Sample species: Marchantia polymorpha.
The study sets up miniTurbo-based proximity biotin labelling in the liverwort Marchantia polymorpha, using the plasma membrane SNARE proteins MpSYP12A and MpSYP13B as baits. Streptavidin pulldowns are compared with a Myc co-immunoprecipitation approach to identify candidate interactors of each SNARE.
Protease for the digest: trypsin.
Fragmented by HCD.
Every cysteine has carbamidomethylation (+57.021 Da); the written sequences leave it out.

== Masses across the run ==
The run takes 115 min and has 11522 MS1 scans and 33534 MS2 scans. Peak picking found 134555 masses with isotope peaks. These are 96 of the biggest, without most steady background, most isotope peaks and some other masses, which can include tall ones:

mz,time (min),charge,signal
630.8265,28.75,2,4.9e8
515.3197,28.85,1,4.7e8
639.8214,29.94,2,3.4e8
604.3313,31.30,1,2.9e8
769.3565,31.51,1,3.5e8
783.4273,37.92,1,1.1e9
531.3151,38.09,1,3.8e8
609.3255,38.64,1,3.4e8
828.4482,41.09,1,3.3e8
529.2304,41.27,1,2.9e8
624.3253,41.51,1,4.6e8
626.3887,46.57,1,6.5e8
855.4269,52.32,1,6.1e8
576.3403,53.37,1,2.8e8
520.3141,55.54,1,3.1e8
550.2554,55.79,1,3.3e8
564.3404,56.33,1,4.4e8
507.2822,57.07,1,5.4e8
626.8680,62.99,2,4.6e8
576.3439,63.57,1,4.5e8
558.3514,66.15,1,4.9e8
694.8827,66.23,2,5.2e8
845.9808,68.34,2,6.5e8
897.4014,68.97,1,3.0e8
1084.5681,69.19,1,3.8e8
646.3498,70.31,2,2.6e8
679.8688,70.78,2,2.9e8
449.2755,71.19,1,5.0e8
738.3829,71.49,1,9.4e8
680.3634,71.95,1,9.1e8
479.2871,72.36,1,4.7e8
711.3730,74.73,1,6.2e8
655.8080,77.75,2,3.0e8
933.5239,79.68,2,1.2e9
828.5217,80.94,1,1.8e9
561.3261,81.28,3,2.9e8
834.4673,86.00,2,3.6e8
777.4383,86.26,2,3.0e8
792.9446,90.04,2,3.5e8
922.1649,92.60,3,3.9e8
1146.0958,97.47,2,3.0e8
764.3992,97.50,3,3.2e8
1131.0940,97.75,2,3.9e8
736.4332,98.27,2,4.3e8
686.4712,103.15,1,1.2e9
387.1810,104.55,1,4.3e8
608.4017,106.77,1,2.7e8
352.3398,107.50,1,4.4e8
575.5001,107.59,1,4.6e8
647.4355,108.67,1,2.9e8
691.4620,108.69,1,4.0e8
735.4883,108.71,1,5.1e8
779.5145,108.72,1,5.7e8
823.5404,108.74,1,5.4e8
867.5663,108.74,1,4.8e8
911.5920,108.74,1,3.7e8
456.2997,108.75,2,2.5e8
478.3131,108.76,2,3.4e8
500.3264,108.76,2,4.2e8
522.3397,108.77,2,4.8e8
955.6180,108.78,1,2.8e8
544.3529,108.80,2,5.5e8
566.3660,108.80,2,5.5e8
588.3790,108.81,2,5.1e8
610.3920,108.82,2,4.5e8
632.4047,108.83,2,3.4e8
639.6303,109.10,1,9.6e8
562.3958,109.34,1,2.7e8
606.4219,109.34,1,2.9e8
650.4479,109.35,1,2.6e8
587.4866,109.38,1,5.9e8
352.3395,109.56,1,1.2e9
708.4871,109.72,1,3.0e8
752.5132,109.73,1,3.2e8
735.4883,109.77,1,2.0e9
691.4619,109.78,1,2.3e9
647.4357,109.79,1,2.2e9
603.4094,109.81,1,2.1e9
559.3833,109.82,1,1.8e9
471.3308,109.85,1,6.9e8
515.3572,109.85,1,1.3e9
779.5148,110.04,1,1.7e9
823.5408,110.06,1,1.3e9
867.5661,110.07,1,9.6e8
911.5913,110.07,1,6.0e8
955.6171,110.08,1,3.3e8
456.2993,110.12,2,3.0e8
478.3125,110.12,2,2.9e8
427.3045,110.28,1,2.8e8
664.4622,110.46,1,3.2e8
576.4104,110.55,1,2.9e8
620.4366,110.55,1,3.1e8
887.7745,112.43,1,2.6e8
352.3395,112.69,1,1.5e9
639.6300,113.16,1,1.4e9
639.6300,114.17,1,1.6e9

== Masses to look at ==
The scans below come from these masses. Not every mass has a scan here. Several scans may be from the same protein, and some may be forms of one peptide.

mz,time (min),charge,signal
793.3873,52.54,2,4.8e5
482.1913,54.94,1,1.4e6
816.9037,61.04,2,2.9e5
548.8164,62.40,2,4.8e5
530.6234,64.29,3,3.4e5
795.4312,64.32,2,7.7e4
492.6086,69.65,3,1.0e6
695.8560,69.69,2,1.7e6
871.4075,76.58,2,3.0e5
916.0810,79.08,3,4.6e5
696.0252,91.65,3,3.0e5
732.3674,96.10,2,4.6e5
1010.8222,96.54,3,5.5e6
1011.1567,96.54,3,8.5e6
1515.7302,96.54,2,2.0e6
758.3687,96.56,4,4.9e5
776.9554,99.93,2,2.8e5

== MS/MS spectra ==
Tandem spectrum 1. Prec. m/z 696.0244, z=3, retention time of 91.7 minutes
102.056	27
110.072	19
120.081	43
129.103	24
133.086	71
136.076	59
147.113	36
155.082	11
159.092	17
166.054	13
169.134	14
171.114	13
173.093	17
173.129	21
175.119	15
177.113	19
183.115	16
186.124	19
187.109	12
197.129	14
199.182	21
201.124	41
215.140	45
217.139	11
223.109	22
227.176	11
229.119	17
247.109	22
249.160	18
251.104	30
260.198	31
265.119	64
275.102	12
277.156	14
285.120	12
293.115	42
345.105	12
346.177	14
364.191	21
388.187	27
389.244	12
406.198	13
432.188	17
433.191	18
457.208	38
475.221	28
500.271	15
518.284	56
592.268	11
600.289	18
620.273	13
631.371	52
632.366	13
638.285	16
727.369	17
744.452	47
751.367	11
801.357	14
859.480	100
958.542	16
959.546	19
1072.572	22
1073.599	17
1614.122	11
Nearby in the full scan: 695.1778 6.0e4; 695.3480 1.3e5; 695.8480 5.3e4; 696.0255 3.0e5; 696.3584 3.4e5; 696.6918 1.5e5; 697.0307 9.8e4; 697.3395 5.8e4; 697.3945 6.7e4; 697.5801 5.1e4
Plausible peptides:
1. EYLSYLGSTNVDLIEELK 99%
Ions assigned:
102.056	27	a_1
110.072	19	unassigned
120.081	43	unassigned
129.103	24	y_1-H2O
133.086	71	unassigned
136.076	59	immonium Y
147.113	36	y_1
155.082	11	unassigned
159.092	17	unassigned
166.054	13	unassigned
169.134	14	unassigned
171.114	13	int. LG
173.093	17	unassigned
173.129	21	int. LS-CO
175.119	15	unassigned
177.113	19	unassigned
183.115	16	int. LS-H2O
186.124	19	unassigned
187.109	12	unassigned
197.129	14	unassigned
199.182	21	int. LI-CO
201.124	41	int. LS
215.140	45	unassigned
217.139	11	unassigned
223.109	22	int. SY-CO
227.176	11	int. LI
229.119	17	int. DL
247.109	22	unassigned
249.160	18	int. YL-CO
251.104	30	int. SY
260.198	31	y_2
265.119	64	a_2
275.102	12	b_2-H2O
277.156	14	int. YL
285.120	12	unassigned
293.115	42	b_2
345.105	12	unassigned
346.177	14	int. YLS-H2O
364.191	21	int. YLS
388.187	27	b_3-H2O
389.244	12	y_3
406.198	13	b_3
432.188	17	unassigned
433.191	18	unassigned
457.208	38	unassigned
475.221	28	b_4-H2O
500.271	15	y_4-H2O
518.284	56	y_4
592.268	11	unassigned
600.289	18	unassigned
620.273	13	unassigned
631.371	52	y_5
632.366	13	unassigned
638.285	16	b_5-H2O
727.369	17	unassigned
744.452	47	y_6
751.367	11	b_6-H2O
801.357	14	unassigned
859.480	100	y_7
958.542	16	y_8
959.546	19	y_8 13C
1072.572	22	unassigned
1073.599	17	unassigned
1614.122	11	unassigned

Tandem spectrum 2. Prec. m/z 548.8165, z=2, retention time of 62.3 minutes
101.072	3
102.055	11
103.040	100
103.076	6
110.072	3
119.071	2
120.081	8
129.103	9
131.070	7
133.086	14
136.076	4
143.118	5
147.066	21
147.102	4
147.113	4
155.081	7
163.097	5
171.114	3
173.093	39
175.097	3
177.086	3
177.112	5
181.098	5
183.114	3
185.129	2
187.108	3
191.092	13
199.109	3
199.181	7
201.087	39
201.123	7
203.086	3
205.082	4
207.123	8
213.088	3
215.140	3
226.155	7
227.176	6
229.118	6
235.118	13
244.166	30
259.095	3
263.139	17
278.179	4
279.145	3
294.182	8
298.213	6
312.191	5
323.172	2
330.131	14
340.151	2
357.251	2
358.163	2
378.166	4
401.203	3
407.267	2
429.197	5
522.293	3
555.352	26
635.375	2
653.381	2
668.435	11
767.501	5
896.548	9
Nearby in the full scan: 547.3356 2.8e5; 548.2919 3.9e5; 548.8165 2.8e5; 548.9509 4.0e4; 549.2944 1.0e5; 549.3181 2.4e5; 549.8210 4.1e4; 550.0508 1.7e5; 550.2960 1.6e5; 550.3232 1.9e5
Plausible peptides:
1. AEEVLPTIPK 99%
Ions assigned:
101.072	3	unassigned
102.055	11	immonium E
103.040	100	unassigned
103.076	6	unassigned
110.072	3	unassigned
119.071	2	unassigned
120.081	8	unassigned
129.103	9	y_1-H2O
131.070	7	unassigned
133.086	14	unassigned
136.076	4	unassigned
143.118	5	unassigned
147.066	21	unassigned
147.102	4	unassigned
147.113	4	y_1
155.081	7	unassigned
163.097	5	unassigned
171.114	3	unassigned
173.093	39	a_2
175.097	3	unassigned
177.086	3	unassigned
177.112	5	unassigned
181.098	5	unassigned
183.114	3	unassigned
185.129	2	unassigned
187.108	3	unassigned
191.092	13	unassigned
199.109	3	unassigned
199.181	7	unassigned
201.087	39	b_2
201.123	7	unassigned
203.086	3	unassigned
205.082	4	unassigned
207.123	8	unassigned
213.088	3	unassigned
215.140	3	unassigned
226.155	7	y_2-H2O
227.176	6	unassigned
229.118	6	unassigned
235.118	13	unassigned
244.166	30	y_2
259.095	3	unassigned
263.139	17	unassigned
278.179	4	y_5(2+)
279.145	3	unassigned
294.182	8	int. LPT-H2O
298.213	6	unassigned
312.191	5	int. LPT
323.172	2	unassigned
330.131	14	b_3
340.151	2	int. EEV-H2O
357.251	2	y_3
358.163	2	int. EEV
378.166	4	unassigned
401.203	3	a_4
407.267	2	unassigned
429.197	5	b_4
522.293	3	unassigned
555.352	26	y_5
635.375	2	unassigned
653.381	2	unassigned
668.435	11	y_6
767.501	5	y_7
896.548	9	y_8

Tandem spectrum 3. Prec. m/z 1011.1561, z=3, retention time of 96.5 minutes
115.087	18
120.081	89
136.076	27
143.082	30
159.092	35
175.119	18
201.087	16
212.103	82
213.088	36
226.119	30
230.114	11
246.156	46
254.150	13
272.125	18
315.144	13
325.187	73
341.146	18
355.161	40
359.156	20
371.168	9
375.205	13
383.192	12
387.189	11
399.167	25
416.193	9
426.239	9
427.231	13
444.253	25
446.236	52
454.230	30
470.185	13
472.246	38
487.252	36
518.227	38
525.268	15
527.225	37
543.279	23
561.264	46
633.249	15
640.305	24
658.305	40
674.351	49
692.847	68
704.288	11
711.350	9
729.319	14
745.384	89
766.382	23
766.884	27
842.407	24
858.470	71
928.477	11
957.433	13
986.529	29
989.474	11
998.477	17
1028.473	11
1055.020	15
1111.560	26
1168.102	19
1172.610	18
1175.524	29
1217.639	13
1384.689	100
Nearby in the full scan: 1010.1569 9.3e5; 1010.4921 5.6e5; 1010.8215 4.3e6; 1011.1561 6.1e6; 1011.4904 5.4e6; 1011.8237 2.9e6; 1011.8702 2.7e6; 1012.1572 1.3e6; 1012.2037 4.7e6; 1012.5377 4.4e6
Plausible peptides:
1. AAESLADPQEYPNLFPDWQLALDAEAR isolated at M+1 99%
Ions assigned:
115.087	18	a_2
120.081	89	immonium F
136.076	27	immonium Y
143.082	30	b_2
159.092	35	immonium W
175.119	18	y_1
201.087	16	int. AE
212.103	82	int. PN
213.088	36	int. DP
226.119	30	int. PQ
230.114	11	unassigned
246.156	46	y_2
254.150	13	unassigned
272.125	18	b_3
315.144	13	int. WQ
325.187	73	int. PNL
341.146	18	b_4-H2O
355.161	40	int. PQE
359.156	20	b_4
371.168	9	unassigned
375.205	13	int. NLF
383.192	12	unassigned
387.189	11	int. SLAD
399.167	25	int. PDW
416.193	9	unassigned
426.239	9	unassigned
427.231	13	unassigned
444.253	25	unassigned
446.236	52	y_4
454.230	30	b_5-H2O
470.185	13	unassigned
472.246	38	b_5
487.252	36	unassigned
518.227	38	int. PQEY
525.268	15	b_6-H2O
527.225	37	int. PDWQ
543.279	23	b_6
561.264	46	y_5
633.249	15	unassigned
640.305	24	unassigned
658.305	40	b_7
674.351	49	y_6
692.847	68	y_12(2+)
704.288	11	unassigned
711.350	9	int. PDWQLA
729.319	14	int. PQEYPN
745.384	89	y_7
766.382	23	y_13(2+)
766.884	27	y_13(2+) 13C
842.407	24	unassigned
858.470	71	y_8
928.477	11	y_16(2+)
957.433	13	unassigned
986.529	29	y_9
989.474	11	unassigned
998.477	17	unassigned
1028.473	11	unassigned
1055.020	15	unassigned
1111.560	26	unassigned
1168.102	19	unassigned
1172.610	18	y_10
1175.524	29	b_11
1217.639	13	unassigned
1384.689	100	y_12

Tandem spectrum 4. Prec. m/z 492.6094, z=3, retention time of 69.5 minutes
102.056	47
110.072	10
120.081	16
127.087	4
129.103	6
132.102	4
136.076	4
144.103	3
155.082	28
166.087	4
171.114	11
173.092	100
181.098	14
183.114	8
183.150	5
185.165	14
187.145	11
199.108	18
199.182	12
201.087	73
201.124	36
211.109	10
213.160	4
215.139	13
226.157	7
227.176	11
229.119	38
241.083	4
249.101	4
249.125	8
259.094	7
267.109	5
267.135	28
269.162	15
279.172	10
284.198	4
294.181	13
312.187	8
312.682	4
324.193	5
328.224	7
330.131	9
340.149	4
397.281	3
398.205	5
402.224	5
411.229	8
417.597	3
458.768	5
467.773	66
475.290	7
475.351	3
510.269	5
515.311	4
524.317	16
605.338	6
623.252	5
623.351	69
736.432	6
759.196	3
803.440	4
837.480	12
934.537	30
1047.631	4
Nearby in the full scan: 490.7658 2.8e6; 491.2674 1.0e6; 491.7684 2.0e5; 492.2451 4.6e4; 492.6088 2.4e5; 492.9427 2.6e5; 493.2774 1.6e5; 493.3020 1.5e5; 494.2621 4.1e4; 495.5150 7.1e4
Compared with scan 2, the neutral mass is about 379.19 Da heavier. The peaks in common include that scan's b_2 and b_3. Moved by the same mass, divided by the ion's charge: scan 2's y_2 to 623.35 (y_5 here), y_3 to 736.43 (y_6 here), y_5 to 934.54 (y_8 here), y_5(2+) to 467.77 (y_8(2+) here), y_6 to 1047.63 (y_9 here).
Plausible peptides:
1. AEEVLPTIPKEHL 99%
Ions assigned:
102.056	47	immonium E
110.072	10	immonium H
120.081	16	unassigned
127.087	4	unassigned
129.103	6	unassigned
132.102	4	y_1
136.076	4	unassigned
144.103	3	unassigned
155.082	28	unassigned
166.087	4	unassigned
171.114	11	int. PT-CO
173.092	100	a_2
181.098	14	int. PT-H2O
183.114	8	unassigned
183.150	5	unassigned
185.165	14	int. VL-CO
187.145	11	int. TI-CO
199.108	18	int. PT
199.182	12	unassigned
201.087	73	b_2
201.124	36	int. EV-CO
211.109	10	int. EV-H2O
213.160	4	int. VL
215.139	13	int. TI
226.157	7	int. PK
227.176	11	unassigned
229.119	38	int. EV
241.083	4	int. EE-H2O
249.101	4	int. EH-H2O
249.125	8	unassigned
259.094	7	int. EE
267.109	5	int. EH
267.135	28	unassigned
269.162	15	y_2
279.172	10	unassigned
284.198	4	unassigned
294.181	13	unassigned
312.187	8	unassigned
312.682	4	unassigned
324.193	5	unassigned
328.224	7	unassigned
330.131	9	b_3
340.149	4	unassigned
397.281	3	unassigned
398.205	5	y_3
402.224	5	unassigned
411.229	8	unassigned
417.597	3	unassigned
458.768	5	y_8-H2O(2+)
467.773	66	y_8(2+)
475.290	7	unassigned
475.351	3	unassigned
510.269	5	unassigned
515.311	4	y_9-H2O(2+)
524.317	16	y_9(2+)
605.338	6	y_5-H2O
623.252	5	unassigned
623.351	69	y_5
736.432	6	y_6
759.196	3	unassigned
803.440	4	unassigned
837.480	12	y_7
934.537	30	y_8
1047.631	4	y_9

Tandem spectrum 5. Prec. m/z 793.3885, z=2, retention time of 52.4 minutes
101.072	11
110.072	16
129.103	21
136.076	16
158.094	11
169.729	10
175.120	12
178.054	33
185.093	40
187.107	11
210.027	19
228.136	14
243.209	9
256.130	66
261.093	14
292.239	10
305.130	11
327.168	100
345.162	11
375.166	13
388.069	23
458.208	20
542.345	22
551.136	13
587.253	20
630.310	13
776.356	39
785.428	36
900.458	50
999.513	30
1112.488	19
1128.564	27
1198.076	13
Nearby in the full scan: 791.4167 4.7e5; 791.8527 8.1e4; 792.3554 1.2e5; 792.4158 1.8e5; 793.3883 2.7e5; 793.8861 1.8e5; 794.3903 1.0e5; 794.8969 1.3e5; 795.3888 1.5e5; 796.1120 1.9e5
Plausible peptides:
1. [+42.0106]-AAAAMEVDGADRPAAK 99%
Ions assigned:
101.072	11	unassigned
110.072	16	unassigned
129.103	21	y_1-H2O
136.076	16	unassigned
158.094	11	unassigned
169.729	10	unassigned
175.120	12	unassigned
178.054	33	unassigned
185.093	40	b_2
187.107	11	unassigned
210.027	19	unassigned
228.136	14	a_3
243.209	9	unassigned
256.130	66	b_3
261.093	14	int. ME
292.239	10	unassigned
305.130	11	unassigned
327.168	100	b_4
345.162	11	int. AAAM
375.166	13	unassigned
388.069	23	unassigned
458.208	20	b_5
542.345	22	y_5
551.136	13	unassigned
587.253	20	b_6
630.310	13	y_12(2+)
776.356	39	unassigned
785.428	36	y_8
900.458	50	y_9
999.513	30	unassigned
1112.488	19	unassigned
1128.564	27	y_11
1198.076	13	unassigned

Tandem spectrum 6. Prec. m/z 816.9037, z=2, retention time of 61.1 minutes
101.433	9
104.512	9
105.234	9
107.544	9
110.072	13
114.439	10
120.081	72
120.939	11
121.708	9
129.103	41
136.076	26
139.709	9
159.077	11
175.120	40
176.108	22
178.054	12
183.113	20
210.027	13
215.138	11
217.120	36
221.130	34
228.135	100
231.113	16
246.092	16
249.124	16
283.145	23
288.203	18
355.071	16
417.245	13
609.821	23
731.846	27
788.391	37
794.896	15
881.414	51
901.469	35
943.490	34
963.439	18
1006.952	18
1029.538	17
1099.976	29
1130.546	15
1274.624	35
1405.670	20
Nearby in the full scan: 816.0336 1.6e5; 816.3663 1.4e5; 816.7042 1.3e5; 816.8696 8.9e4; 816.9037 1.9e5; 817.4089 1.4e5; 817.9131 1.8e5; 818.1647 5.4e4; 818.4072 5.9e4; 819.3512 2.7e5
Plausible peptides:
1. LNMGSTQLNEQELR 99%
Ions assigned:
101.433	9	unassigned
104.512	9	unassigned
105.234	9	unassigned
107.544	9	unassigned
110.072	13	unassigned
114.439	10	unassigned
120.081	72	unassigned
120.939	11	unassigned
121.708	9	unassigned
129.103	41	unassigned
136.076	26	unassigned
139.709	9	unassigned
159.077	11	unassigned
175.120	40	y_1
176.108	22	unassigned
178.054	12	unassigned
183.113	20	unassigned
210.027	13	unassigned
215.138	11	unassigned
217.120	36	unassigned
221.130	34	unassigned
228.135	100	b_2
231.113	16	unassigned
246.092	16	unassigned
249.124	16	unassigned
283.145	23	unassigned
288.203	18	y_2
355.071	16	unassigned
417.245	13	y_3
609.821	23	unassigned
731.846	27	unassigned
788.391	37	y_6
794.896	15	unassigned
881.414	51	unassigned
901.469	35	y_7
943.490	34	unassigned
963.439	18	unassigned
1006.952	18	unassigned
1029.538	17	y_8
1099.976	29	unassigned
1130.546	15	unassigned
1274.624	35	y_11
1405.670	20	y_12

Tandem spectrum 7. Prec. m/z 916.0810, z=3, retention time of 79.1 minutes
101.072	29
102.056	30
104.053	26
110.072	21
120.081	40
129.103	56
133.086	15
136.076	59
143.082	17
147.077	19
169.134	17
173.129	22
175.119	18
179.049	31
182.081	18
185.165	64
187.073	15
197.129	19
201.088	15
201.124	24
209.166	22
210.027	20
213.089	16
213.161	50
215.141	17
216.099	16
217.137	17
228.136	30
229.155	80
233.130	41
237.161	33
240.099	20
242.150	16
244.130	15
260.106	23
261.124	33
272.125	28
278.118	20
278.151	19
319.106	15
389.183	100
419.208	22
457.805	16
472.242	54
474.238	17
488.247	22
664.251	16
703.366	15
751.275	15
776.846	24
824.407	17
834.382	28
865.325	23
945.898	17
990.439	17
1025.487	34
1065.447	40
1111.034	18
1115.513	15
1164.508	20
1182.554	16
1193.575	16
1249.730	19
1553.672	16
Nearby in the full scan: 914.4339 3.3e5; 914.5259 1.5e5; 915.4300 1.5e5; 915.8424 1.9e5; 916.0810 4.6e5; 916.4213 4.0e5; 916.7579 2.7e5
Plausible peptides: no peptide assigned

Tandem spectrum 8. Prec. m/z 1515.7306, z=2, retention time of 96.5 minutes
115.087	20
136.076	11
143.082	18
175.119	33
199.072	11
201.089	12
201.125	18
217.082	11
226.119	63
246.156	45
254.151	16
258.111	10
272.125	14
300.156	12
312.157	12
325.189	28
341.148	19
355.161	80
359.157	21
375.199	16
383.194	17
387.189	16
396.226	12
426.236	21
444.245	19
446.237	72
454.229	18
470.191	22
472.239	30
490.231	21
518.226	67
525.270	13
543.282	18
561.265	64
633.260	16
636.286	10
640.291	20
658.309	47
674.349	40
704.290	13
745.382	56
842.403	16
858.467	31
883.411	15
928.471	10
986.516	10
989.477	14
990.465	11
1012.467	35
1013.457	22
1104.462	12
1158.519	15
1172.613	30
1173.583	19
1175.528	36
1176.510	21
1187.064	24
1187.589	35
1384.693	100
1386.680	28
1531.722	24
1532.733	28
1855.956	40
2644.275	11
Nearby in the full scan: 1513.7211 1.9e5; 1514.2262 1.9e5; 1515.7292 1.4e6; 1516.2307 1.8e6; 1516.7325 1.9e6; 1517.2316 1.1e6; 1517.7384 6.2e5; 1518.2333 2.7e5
Plausible peptides:
1. AAESLADPQEYPNLFPDWQLALDAEAR 99%
Ions assigned:
115.087	20	a_2
136.076	11	immonium Y
143.082	18	b_2
175.119	33	y_1
199.072	11	int. ES-H2O
201.089	12	int. AE
201.125	18	int. SL
217.082	11	int. ES
226.119	63	int. PQ
246.156	45	y_2
254.151	16	unassigned
258.111	10	int. QE
272.125	14	b_3
300.156	12	int. LAD
312.157	12	unassigned
325.189	28	int. PNL
341.148	19	b_4-H2O
355.161	80	int. PQE
359.157	21	b_4
375.199	16	y_3
383.194	17	unassigned
387.189	16	int. SLAD
396.226	12	unassigned
426.236	21	unassigned
444.245	19	a_5
446.237	72	y_4
454.229	18	b_5-H2O
470.191	22	int. DPQE
472.239	30	b_5
490.231	21	unassigned
518.226	67	int. PQEY
525.270	13	b_6-H2O
543.282	18	b_6
561.265	64	y_5
633.260	16	unassigned
636.286	10	unassigned
640.291	20	b_7-H2O
658.309	47	b_7
674.349	40	y_6
704.290	13	unassigned
745.382	56	y_7
842.403	16	unassigned
858.467	31	y_8
883.411	15	b_9
928.471	10	y_16(2+)
986.516	10	y_9
989.477	14	unassigned
990.465	11	unassigned
1012.467	35	b_10
1013.457	22	unassigned
1104.462	12	unassigned
1158.519	15	unassigned
1172.613	30	y_10
1173.583	19	unassigned
1175.528	36	b_11
1176.510	21	unassigned
1187.064	24	y_20(2+)
1187.589	35	unassigned
1384.693	100	y_12
1386.680	28	unassigned
1531.722	24	unassigned
1532.733	28	unassigned
1855.956	40	y_16
2644.275	11	unassigned

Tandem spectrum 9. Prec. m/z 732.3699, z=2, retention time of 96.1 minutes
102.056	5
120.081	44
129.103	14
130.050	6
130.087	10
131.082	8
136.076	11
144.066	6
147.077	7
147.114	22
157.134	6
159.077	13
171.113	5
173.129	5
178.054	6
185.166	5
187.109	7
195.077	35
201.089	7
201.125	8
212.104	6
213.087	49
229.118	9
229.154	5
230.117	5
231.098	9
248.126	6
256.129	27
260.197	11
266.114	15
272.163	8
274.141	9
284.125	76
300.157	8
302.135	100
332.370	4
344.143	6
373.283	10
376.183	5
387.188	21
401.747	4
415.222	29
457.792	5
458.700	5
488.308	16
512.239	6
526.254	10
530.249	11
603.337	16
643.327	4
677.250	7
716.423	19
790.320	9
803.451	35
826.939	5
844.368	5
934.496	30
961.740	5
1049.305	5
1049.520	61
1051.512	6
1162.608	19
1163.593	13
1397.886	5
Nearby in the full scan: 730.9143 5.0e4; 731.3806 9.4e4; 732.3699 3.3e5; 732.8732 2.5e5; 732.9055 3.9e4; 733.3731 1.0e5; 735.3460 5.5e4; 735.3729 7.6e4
Plausible peptides:
1. [+42.0106]-TSALDMSLDDLIK 99%
Ions assigned:
102.056	5	unassigned
120.081	44	unassigned
129.103	14	y_1-H2O
130.050	6	unassigned
130.087	10	y_1-NH3
131.082	8	int. SA-CO
136.076	11	unassigned
144.066	6	b_1
147.077	7	unassigned
147.114	22	y_1
157.134	6	unassigned
159.077	13	int. SA
171.113	5	unassigned
173.129	5	int. SL-CO
178.054	6	unassigned
185.166	5	unassigned
187.109	7	unassigned
195.077	35	unassigned
201.089	7	unassigned
201.125	8	int. SL
212.104	6	unassigned
213.087	49	b_2-H2O
229.118	9	int. LD
229.154	5	unassigned
230.117	5	unassigned
231.098	9	b_2
248.126	6	unassigned
256.129	27	unassigned
260.197	11	y_2
266.114	15	unassigned
272.163	8	int. SAL
274.141	9	a_3
284.125	76	b_3-H2O
300.157	8	int. ALD
302.135	100	b_3
332.370	4	unassigned
344.143	6	int. LDD
373.283	10	y_3
376.183	5	unassigned
387.188	21	int. SALD
401.747	4	unassigned
415.222	29	b_4
457.792	5	unassigned
458.700	5	unassigned
488.308	16	y_4
512.239	6	b_5-H2O
526.254	10	unassigned
530.249	11	b_5
603.337	16	y_5
643.327	4	unassigned
677.250	7	unassigned
716.423	19	y_6
790.320	9	unassigned
803.451	35	y_7
826.939	5	unassigned
844.368	5	unassigned
934.496	30	y_8
961.740	5	unassigned
1049.305	5	unassigned
1049.520	61	y_9
1051.512	6	unassigned
1162.608	19	y_10
1163.593	13	unassigned
1397.886	5	unassigned

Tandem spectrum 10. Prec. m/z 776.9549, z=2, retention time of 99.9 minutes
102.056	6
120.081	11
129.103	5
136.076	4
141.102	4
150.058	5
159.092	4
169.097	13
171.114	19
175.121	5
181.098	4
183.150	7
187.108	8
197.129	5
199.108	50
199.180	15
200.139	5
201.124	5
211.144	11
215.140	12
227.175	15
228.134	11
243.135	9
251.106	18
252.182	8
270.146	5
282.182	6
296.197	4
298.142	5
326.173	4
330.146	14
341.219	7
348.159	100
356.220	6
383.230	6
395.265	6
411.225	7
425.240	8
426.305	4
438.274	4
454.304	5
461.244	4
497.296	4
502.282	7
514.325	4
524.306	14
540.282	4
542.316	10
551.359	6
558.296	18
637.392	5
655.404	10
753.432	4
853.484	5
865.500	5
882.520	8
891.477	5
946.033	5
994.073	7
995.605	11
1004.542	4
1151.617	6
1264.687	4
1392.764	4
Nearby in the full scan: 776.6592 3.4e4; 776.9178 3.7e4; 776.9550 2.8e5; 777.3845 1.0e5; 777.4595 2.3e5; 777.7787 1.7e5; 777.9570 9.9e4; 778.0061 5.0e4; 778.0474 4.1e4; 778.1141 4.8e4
Plausible peptides:
1. LIESVLLNIPLPTM 99%
Ions assigned:
102.056	6	immonium E
120.081	11	unassigned
129.103	5	unassigned
136.076	4	unassigned
141.102	4	unassigned
150.058	5	y_1
159.092	4	unassigned
169.097	13	int. SV-H2O
171.114	19	int. PT-CO
175.121	5	unassigned
181.098	4	int. PT-H2O
183.150	7	int. IP-CO
187.108	8	int. SV
197.129	5	unassigned
199.108	50	int. PT
199.180	15	a_2
200.139	5	int. LN-CO
201.124	5	unassigned
211.144	11	int. IP
215.140	12	int. IE-CO
227.175	15	b_2
228.134	11	int. LN
243.135	9	int. IE
251.106	18	y_2
252.182	8	unassigned
270.146	5	unassigned
282.182	6	unassigned
296.197	4	unassigned
298.142	5	unassigned
326.173	4	unassigned
330.146	14	y_3-H2O
341.219	7	int. LLN
348.159	100	y_3
356.220	6	b_3
383.230	6	unassigned
395.265	6	unassigned
411.225	7	unassigned
425.240	8	b_4-H2O
426.305	4	unassigned
438.274	4	int. LNIP
454.304	5	int. LLNI
461.244	4	y_4
497.296	4	unassigned
502.282	7	unassigned
514.325	4	a_5
524.306	14	b_5-H2O
540.282	4	y_5-H2O
542.316	10	b_5
551.359	6	unassigned
558.296	18	y_5
637.392	5	b_6-H2O
655.404	10	b_6
753.432	4	unassigned
853.484	5	unassigned
865.500	5	b_8-NH3
882.520	8	b_8
891.477	5	unassigned
946.033	5	unassigned
994.073	7	unassigned
995.605	11	b_9
1004.542	4	unassigned
1151.617	6	unassigned
1264.687	4	unassigned
1392.764	4	unassigned

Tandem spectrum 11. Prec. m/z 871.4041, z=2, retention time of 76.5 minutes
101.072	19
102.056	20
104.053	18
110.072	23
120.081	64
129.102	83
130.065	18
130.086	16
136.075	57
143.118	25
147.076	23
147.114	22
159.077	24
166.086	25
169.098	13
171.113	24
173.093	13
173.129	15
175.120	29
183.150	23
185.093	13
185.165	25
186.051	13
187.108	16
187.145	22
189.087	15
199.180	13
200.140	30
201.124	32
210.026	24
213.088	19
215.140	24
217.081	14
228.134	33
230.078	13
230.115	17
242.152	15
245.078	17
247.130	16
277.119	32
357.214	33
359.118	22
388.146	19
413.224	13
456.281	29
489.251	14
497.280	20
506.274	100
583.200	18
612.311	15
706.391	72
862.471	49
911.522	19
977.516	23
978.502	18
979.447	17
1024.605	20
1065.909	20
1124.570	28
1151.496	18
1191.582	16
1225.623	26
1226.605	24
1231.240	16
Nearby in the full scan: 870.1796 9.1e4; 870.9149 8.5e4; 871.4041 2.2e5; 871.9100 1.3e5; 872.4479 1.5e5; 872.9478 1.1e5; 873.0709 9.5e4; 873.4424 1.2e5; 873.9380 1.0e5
Plausible peptides:
1. SANDETFDGVSLPAYR 99%
Ions assigned:
101.072	19	unassigned
102.056	20	immonium E
104.053	18	unassigned
110.072	23	unassigned
120.081	64	immonium F
129.102	83	unassigned
130.065	18	unassigned
130.086	16	unassigned
136.075	57	immonium Y
143.118	25	unassigned
147.076	23	unassigned
147.114	22	unassigned
159.077	24	b_2
166.086	25	unassigned
169.098	13	unassigned
171.113	24	unassigned
173.093	13	unassigned
173.129	15	unassigned
175.120	29	y_1
183.150	23	unassigned
185.093	13	unassigned
185.165	25	unassigned
186.051	13	unassigned
187.108	16	unassigned
187.145	22	unassigned
189.087	15	unassigned
199.180	13	unassigned
200.140	30	unassigned
201.124	32	unassigned
210.026	24	unassigned
213.088	19	unassigned
215.140	24	unassigned
217.081	14	unassigned
228.134	33	unassigned
230.078	13	unassigned
230.115	17	unassigned
242.152	15	unassigned
245.078	17	unassigned
247.130	16	unassigned
277.119	32	unassigned
357.214	33	int. GVSL
359.118	22	int. NDE
388.146	19	b_4
413.224	13	unassigned
456.281	29	unassigned
489.251	14	y_9(2+)
497.280	20	unassigned
506.274	100	y_4
583.200	18	unassigned
612.311	15	unassigned
706.391	72	y_6
862.471	49	y_8
911.522	19	unassigned
977.516	23	y_9
978.502	18	unassigned
979.447	17	unassigned
1024.605	20	unassigned
1065.909	20	unassigned
1124.570	28	y_10
1151.496	18	unassigned
1191.582	16	unassigned
1225.623	26	y_11
1226.605	24	unassigned
1231.240	16	unassigned

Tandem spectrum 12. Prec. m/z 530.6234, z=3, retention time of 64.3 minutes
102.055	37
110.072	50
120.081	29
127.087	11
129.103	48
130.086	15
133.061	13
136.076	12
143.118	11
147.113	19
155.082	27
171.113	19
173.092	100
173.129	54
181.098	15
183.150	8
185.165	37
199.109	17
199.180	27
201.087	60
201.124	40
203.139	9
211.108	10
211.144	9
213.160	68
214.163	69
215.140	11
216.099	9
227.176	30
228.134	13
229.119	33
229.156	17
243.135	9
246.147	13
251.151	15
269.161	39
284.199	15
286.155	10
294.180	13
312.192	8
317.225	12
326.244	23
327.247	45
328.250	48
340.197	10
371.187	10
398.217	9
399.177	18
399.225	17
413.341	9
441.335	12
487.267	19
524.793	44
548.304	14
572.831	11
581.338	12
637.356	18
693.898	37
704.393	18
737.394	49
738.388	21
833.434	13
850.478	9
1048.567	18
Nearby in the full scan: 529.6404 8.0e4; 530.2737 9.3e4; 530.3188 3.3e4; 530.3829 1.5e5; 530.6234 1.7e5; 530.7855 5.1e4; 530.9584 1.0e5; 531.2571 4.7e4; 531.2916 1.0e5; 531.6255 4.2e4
Relative to scan 4, the neutral mass is about 114.04 Da heavier. Recurring here: scan 4's b_2. Shifted by that mass, divided by the ion's charge: scan 4's y_1 to 246.15 (y_2 here), y_5 to 737.39 (y_6 here), y_6 to 850.48 (y_7 here), y_8(2+) to 524.79 (y_9(2+) here), y_9(2+) to 581.34 (y_10(2+) here).
Plausible peptides:
1. AEEVLPTIPKEHLN 99%
Ions assigned:
102.055	37	immonium E
110.072	50	immonium H
120.081	29	unassigned
127.087	11	unassigned
129.103	48	unassigned
130.086	15	unassigned
133.061	13	y_1
136.076	12	unassigned
143.118	11	unassigned
147.113	19	unassigned
155.082	27	unassigned
171.113	19	unassigned
173.092	100	a_2
173.129	54	unassigned
181.098	15	unassigned
183.150	8	unassigned
185.165	37	unassigned
199.109	17	unassigned
199.180	27	unassigned
201.087	60	b_2
201.124	40	unassigned
203.139	9	unassigned
211.108	10	unassigned
211.144	9	unassigned
213.160	68	unassigned
214.163	69	unassigned
215.140	11	unassigned
216.099	9	unassigned
227.176	30	unassigned
228.134	13	y_2-H2O
229.119	33	y_2-NH3
229.156	17	unassigned
243.135	9	unassigned
246.147	13	y_2
251.151	15	unassigned
269.161	39	unassigned
284.199	15	unassigned
286.155	10	unassigned
294.180	13	int. LPT-H2O
312.192	8	int. LPT
317.225	12	unassigned
326.244	23	unassigned
327.247	45	unassigned
328.250	48	unassigned
340.197	10	unassigned
371.187	10	unassigned
398.217	9	unassigned
399.177	18	unassigned
399.225	17	unassigned
413.341	9	unassigned
441.335	12	unassigned
487.267	19	unassigned
524.793	44	y_9(2+)
548.304	14	unassigned
572.831	11	unassigned
581.338	12	y_10(2+)
637.356	18	unassigned
693.898	37	unassigned
704.393	18	unassigned
737.394	49	y_6
738.388	21	unassigned
833.434	13	unassigned
850.478	9	y_7
1048.567	18	unassigned

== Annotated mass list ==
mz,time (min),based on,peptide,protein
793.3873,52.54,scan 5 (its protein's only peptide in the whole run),[+42.0106]-AAAAMEVDGADRPAAK,Signal recognition particle subunit SRP68 (A0AAF6AQ81) (rests on one peptide)
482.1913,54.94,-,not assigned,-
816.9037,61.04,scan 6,LNMGSTQLNEQELR,GmrSD restriction endonucleases N-terminal domain-containing protein (A0A176WQT5)
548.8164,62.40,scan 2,AEEVLPTIPK,Coatomer subunit beta' (A0AAF6AX93)
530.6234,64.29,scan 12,AEEVLPTIPKEHLN,Coatomer subunit beta' (A0AAF6AX93)
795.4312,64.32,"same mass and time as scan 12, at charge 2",AEEVLPTIPKEHLN,Coatomer subunit beta' (A0AAF6AX93)
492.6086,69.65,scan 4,AEEVLPTIPKEHL,Coatomer subunit beta' (A0AAF6AX93)
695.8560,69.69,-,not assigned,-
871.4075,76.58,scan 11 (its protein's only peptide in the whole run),SANDETFDGVSLPAYR,Phospho-2-dehydro-3-deoxyheptonate aldolase (A0A176WRX1) (rests on one peptide)
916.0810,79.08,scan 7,not assigned,-
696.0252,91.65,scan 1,EYLSYLGSTNVDLIEELK,Coatomer subunit beta' (A0AAF6AX93)
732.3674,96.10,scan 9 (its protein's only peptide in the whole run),[+42.0106]-TSALDMSLDDLIK,RRM domain-containing protein (A0A2R6XGL5) (rests on one peptide)
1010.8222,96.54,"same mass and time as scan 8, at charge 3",AAESLADPQEYPNLFPDWQLALDAEAR,Coatomer subunit beta' (A0AAF6AX93)
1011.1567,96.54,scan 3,AAESLADPQEYPNLFPDWQLALDAEAR isolated at M+1,Coatomer subunit beta' (A0AAF6AX93)
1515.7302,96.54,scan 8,AAESLADPQEYPNLFPDWQLALDAEAR,Coatomer subunit beta' (A0AAF6AX93)
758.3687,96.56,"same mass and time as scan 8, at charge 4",AAESLADPQEYPNLFPDWQLALDAEAR,Coatomer subunit beta' (A0AAF6AX93)
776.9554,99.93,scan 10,LIESVLLNIPLPTM,GmrSD restriction endonucleases N-terminal domain-containing protein (A0A176WQT5)

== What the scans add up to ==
- Scans 1, 2, 3, 4, 8 and 12: 5 peptides of Coatomer subunit beta' (Mp_3g04060, A0AAF6AX93). These scans cover residues 607-620, 785-811 and 824-841 of its 916 residues.
- Scans 6 and 10: 2 peptides of GmrSD restriction endonucleases N-terminal domain-containing protein (AXG93_593s1170, A0A176WQT5). These scans cover residues 157-170 and 260-273 of its 456 residues.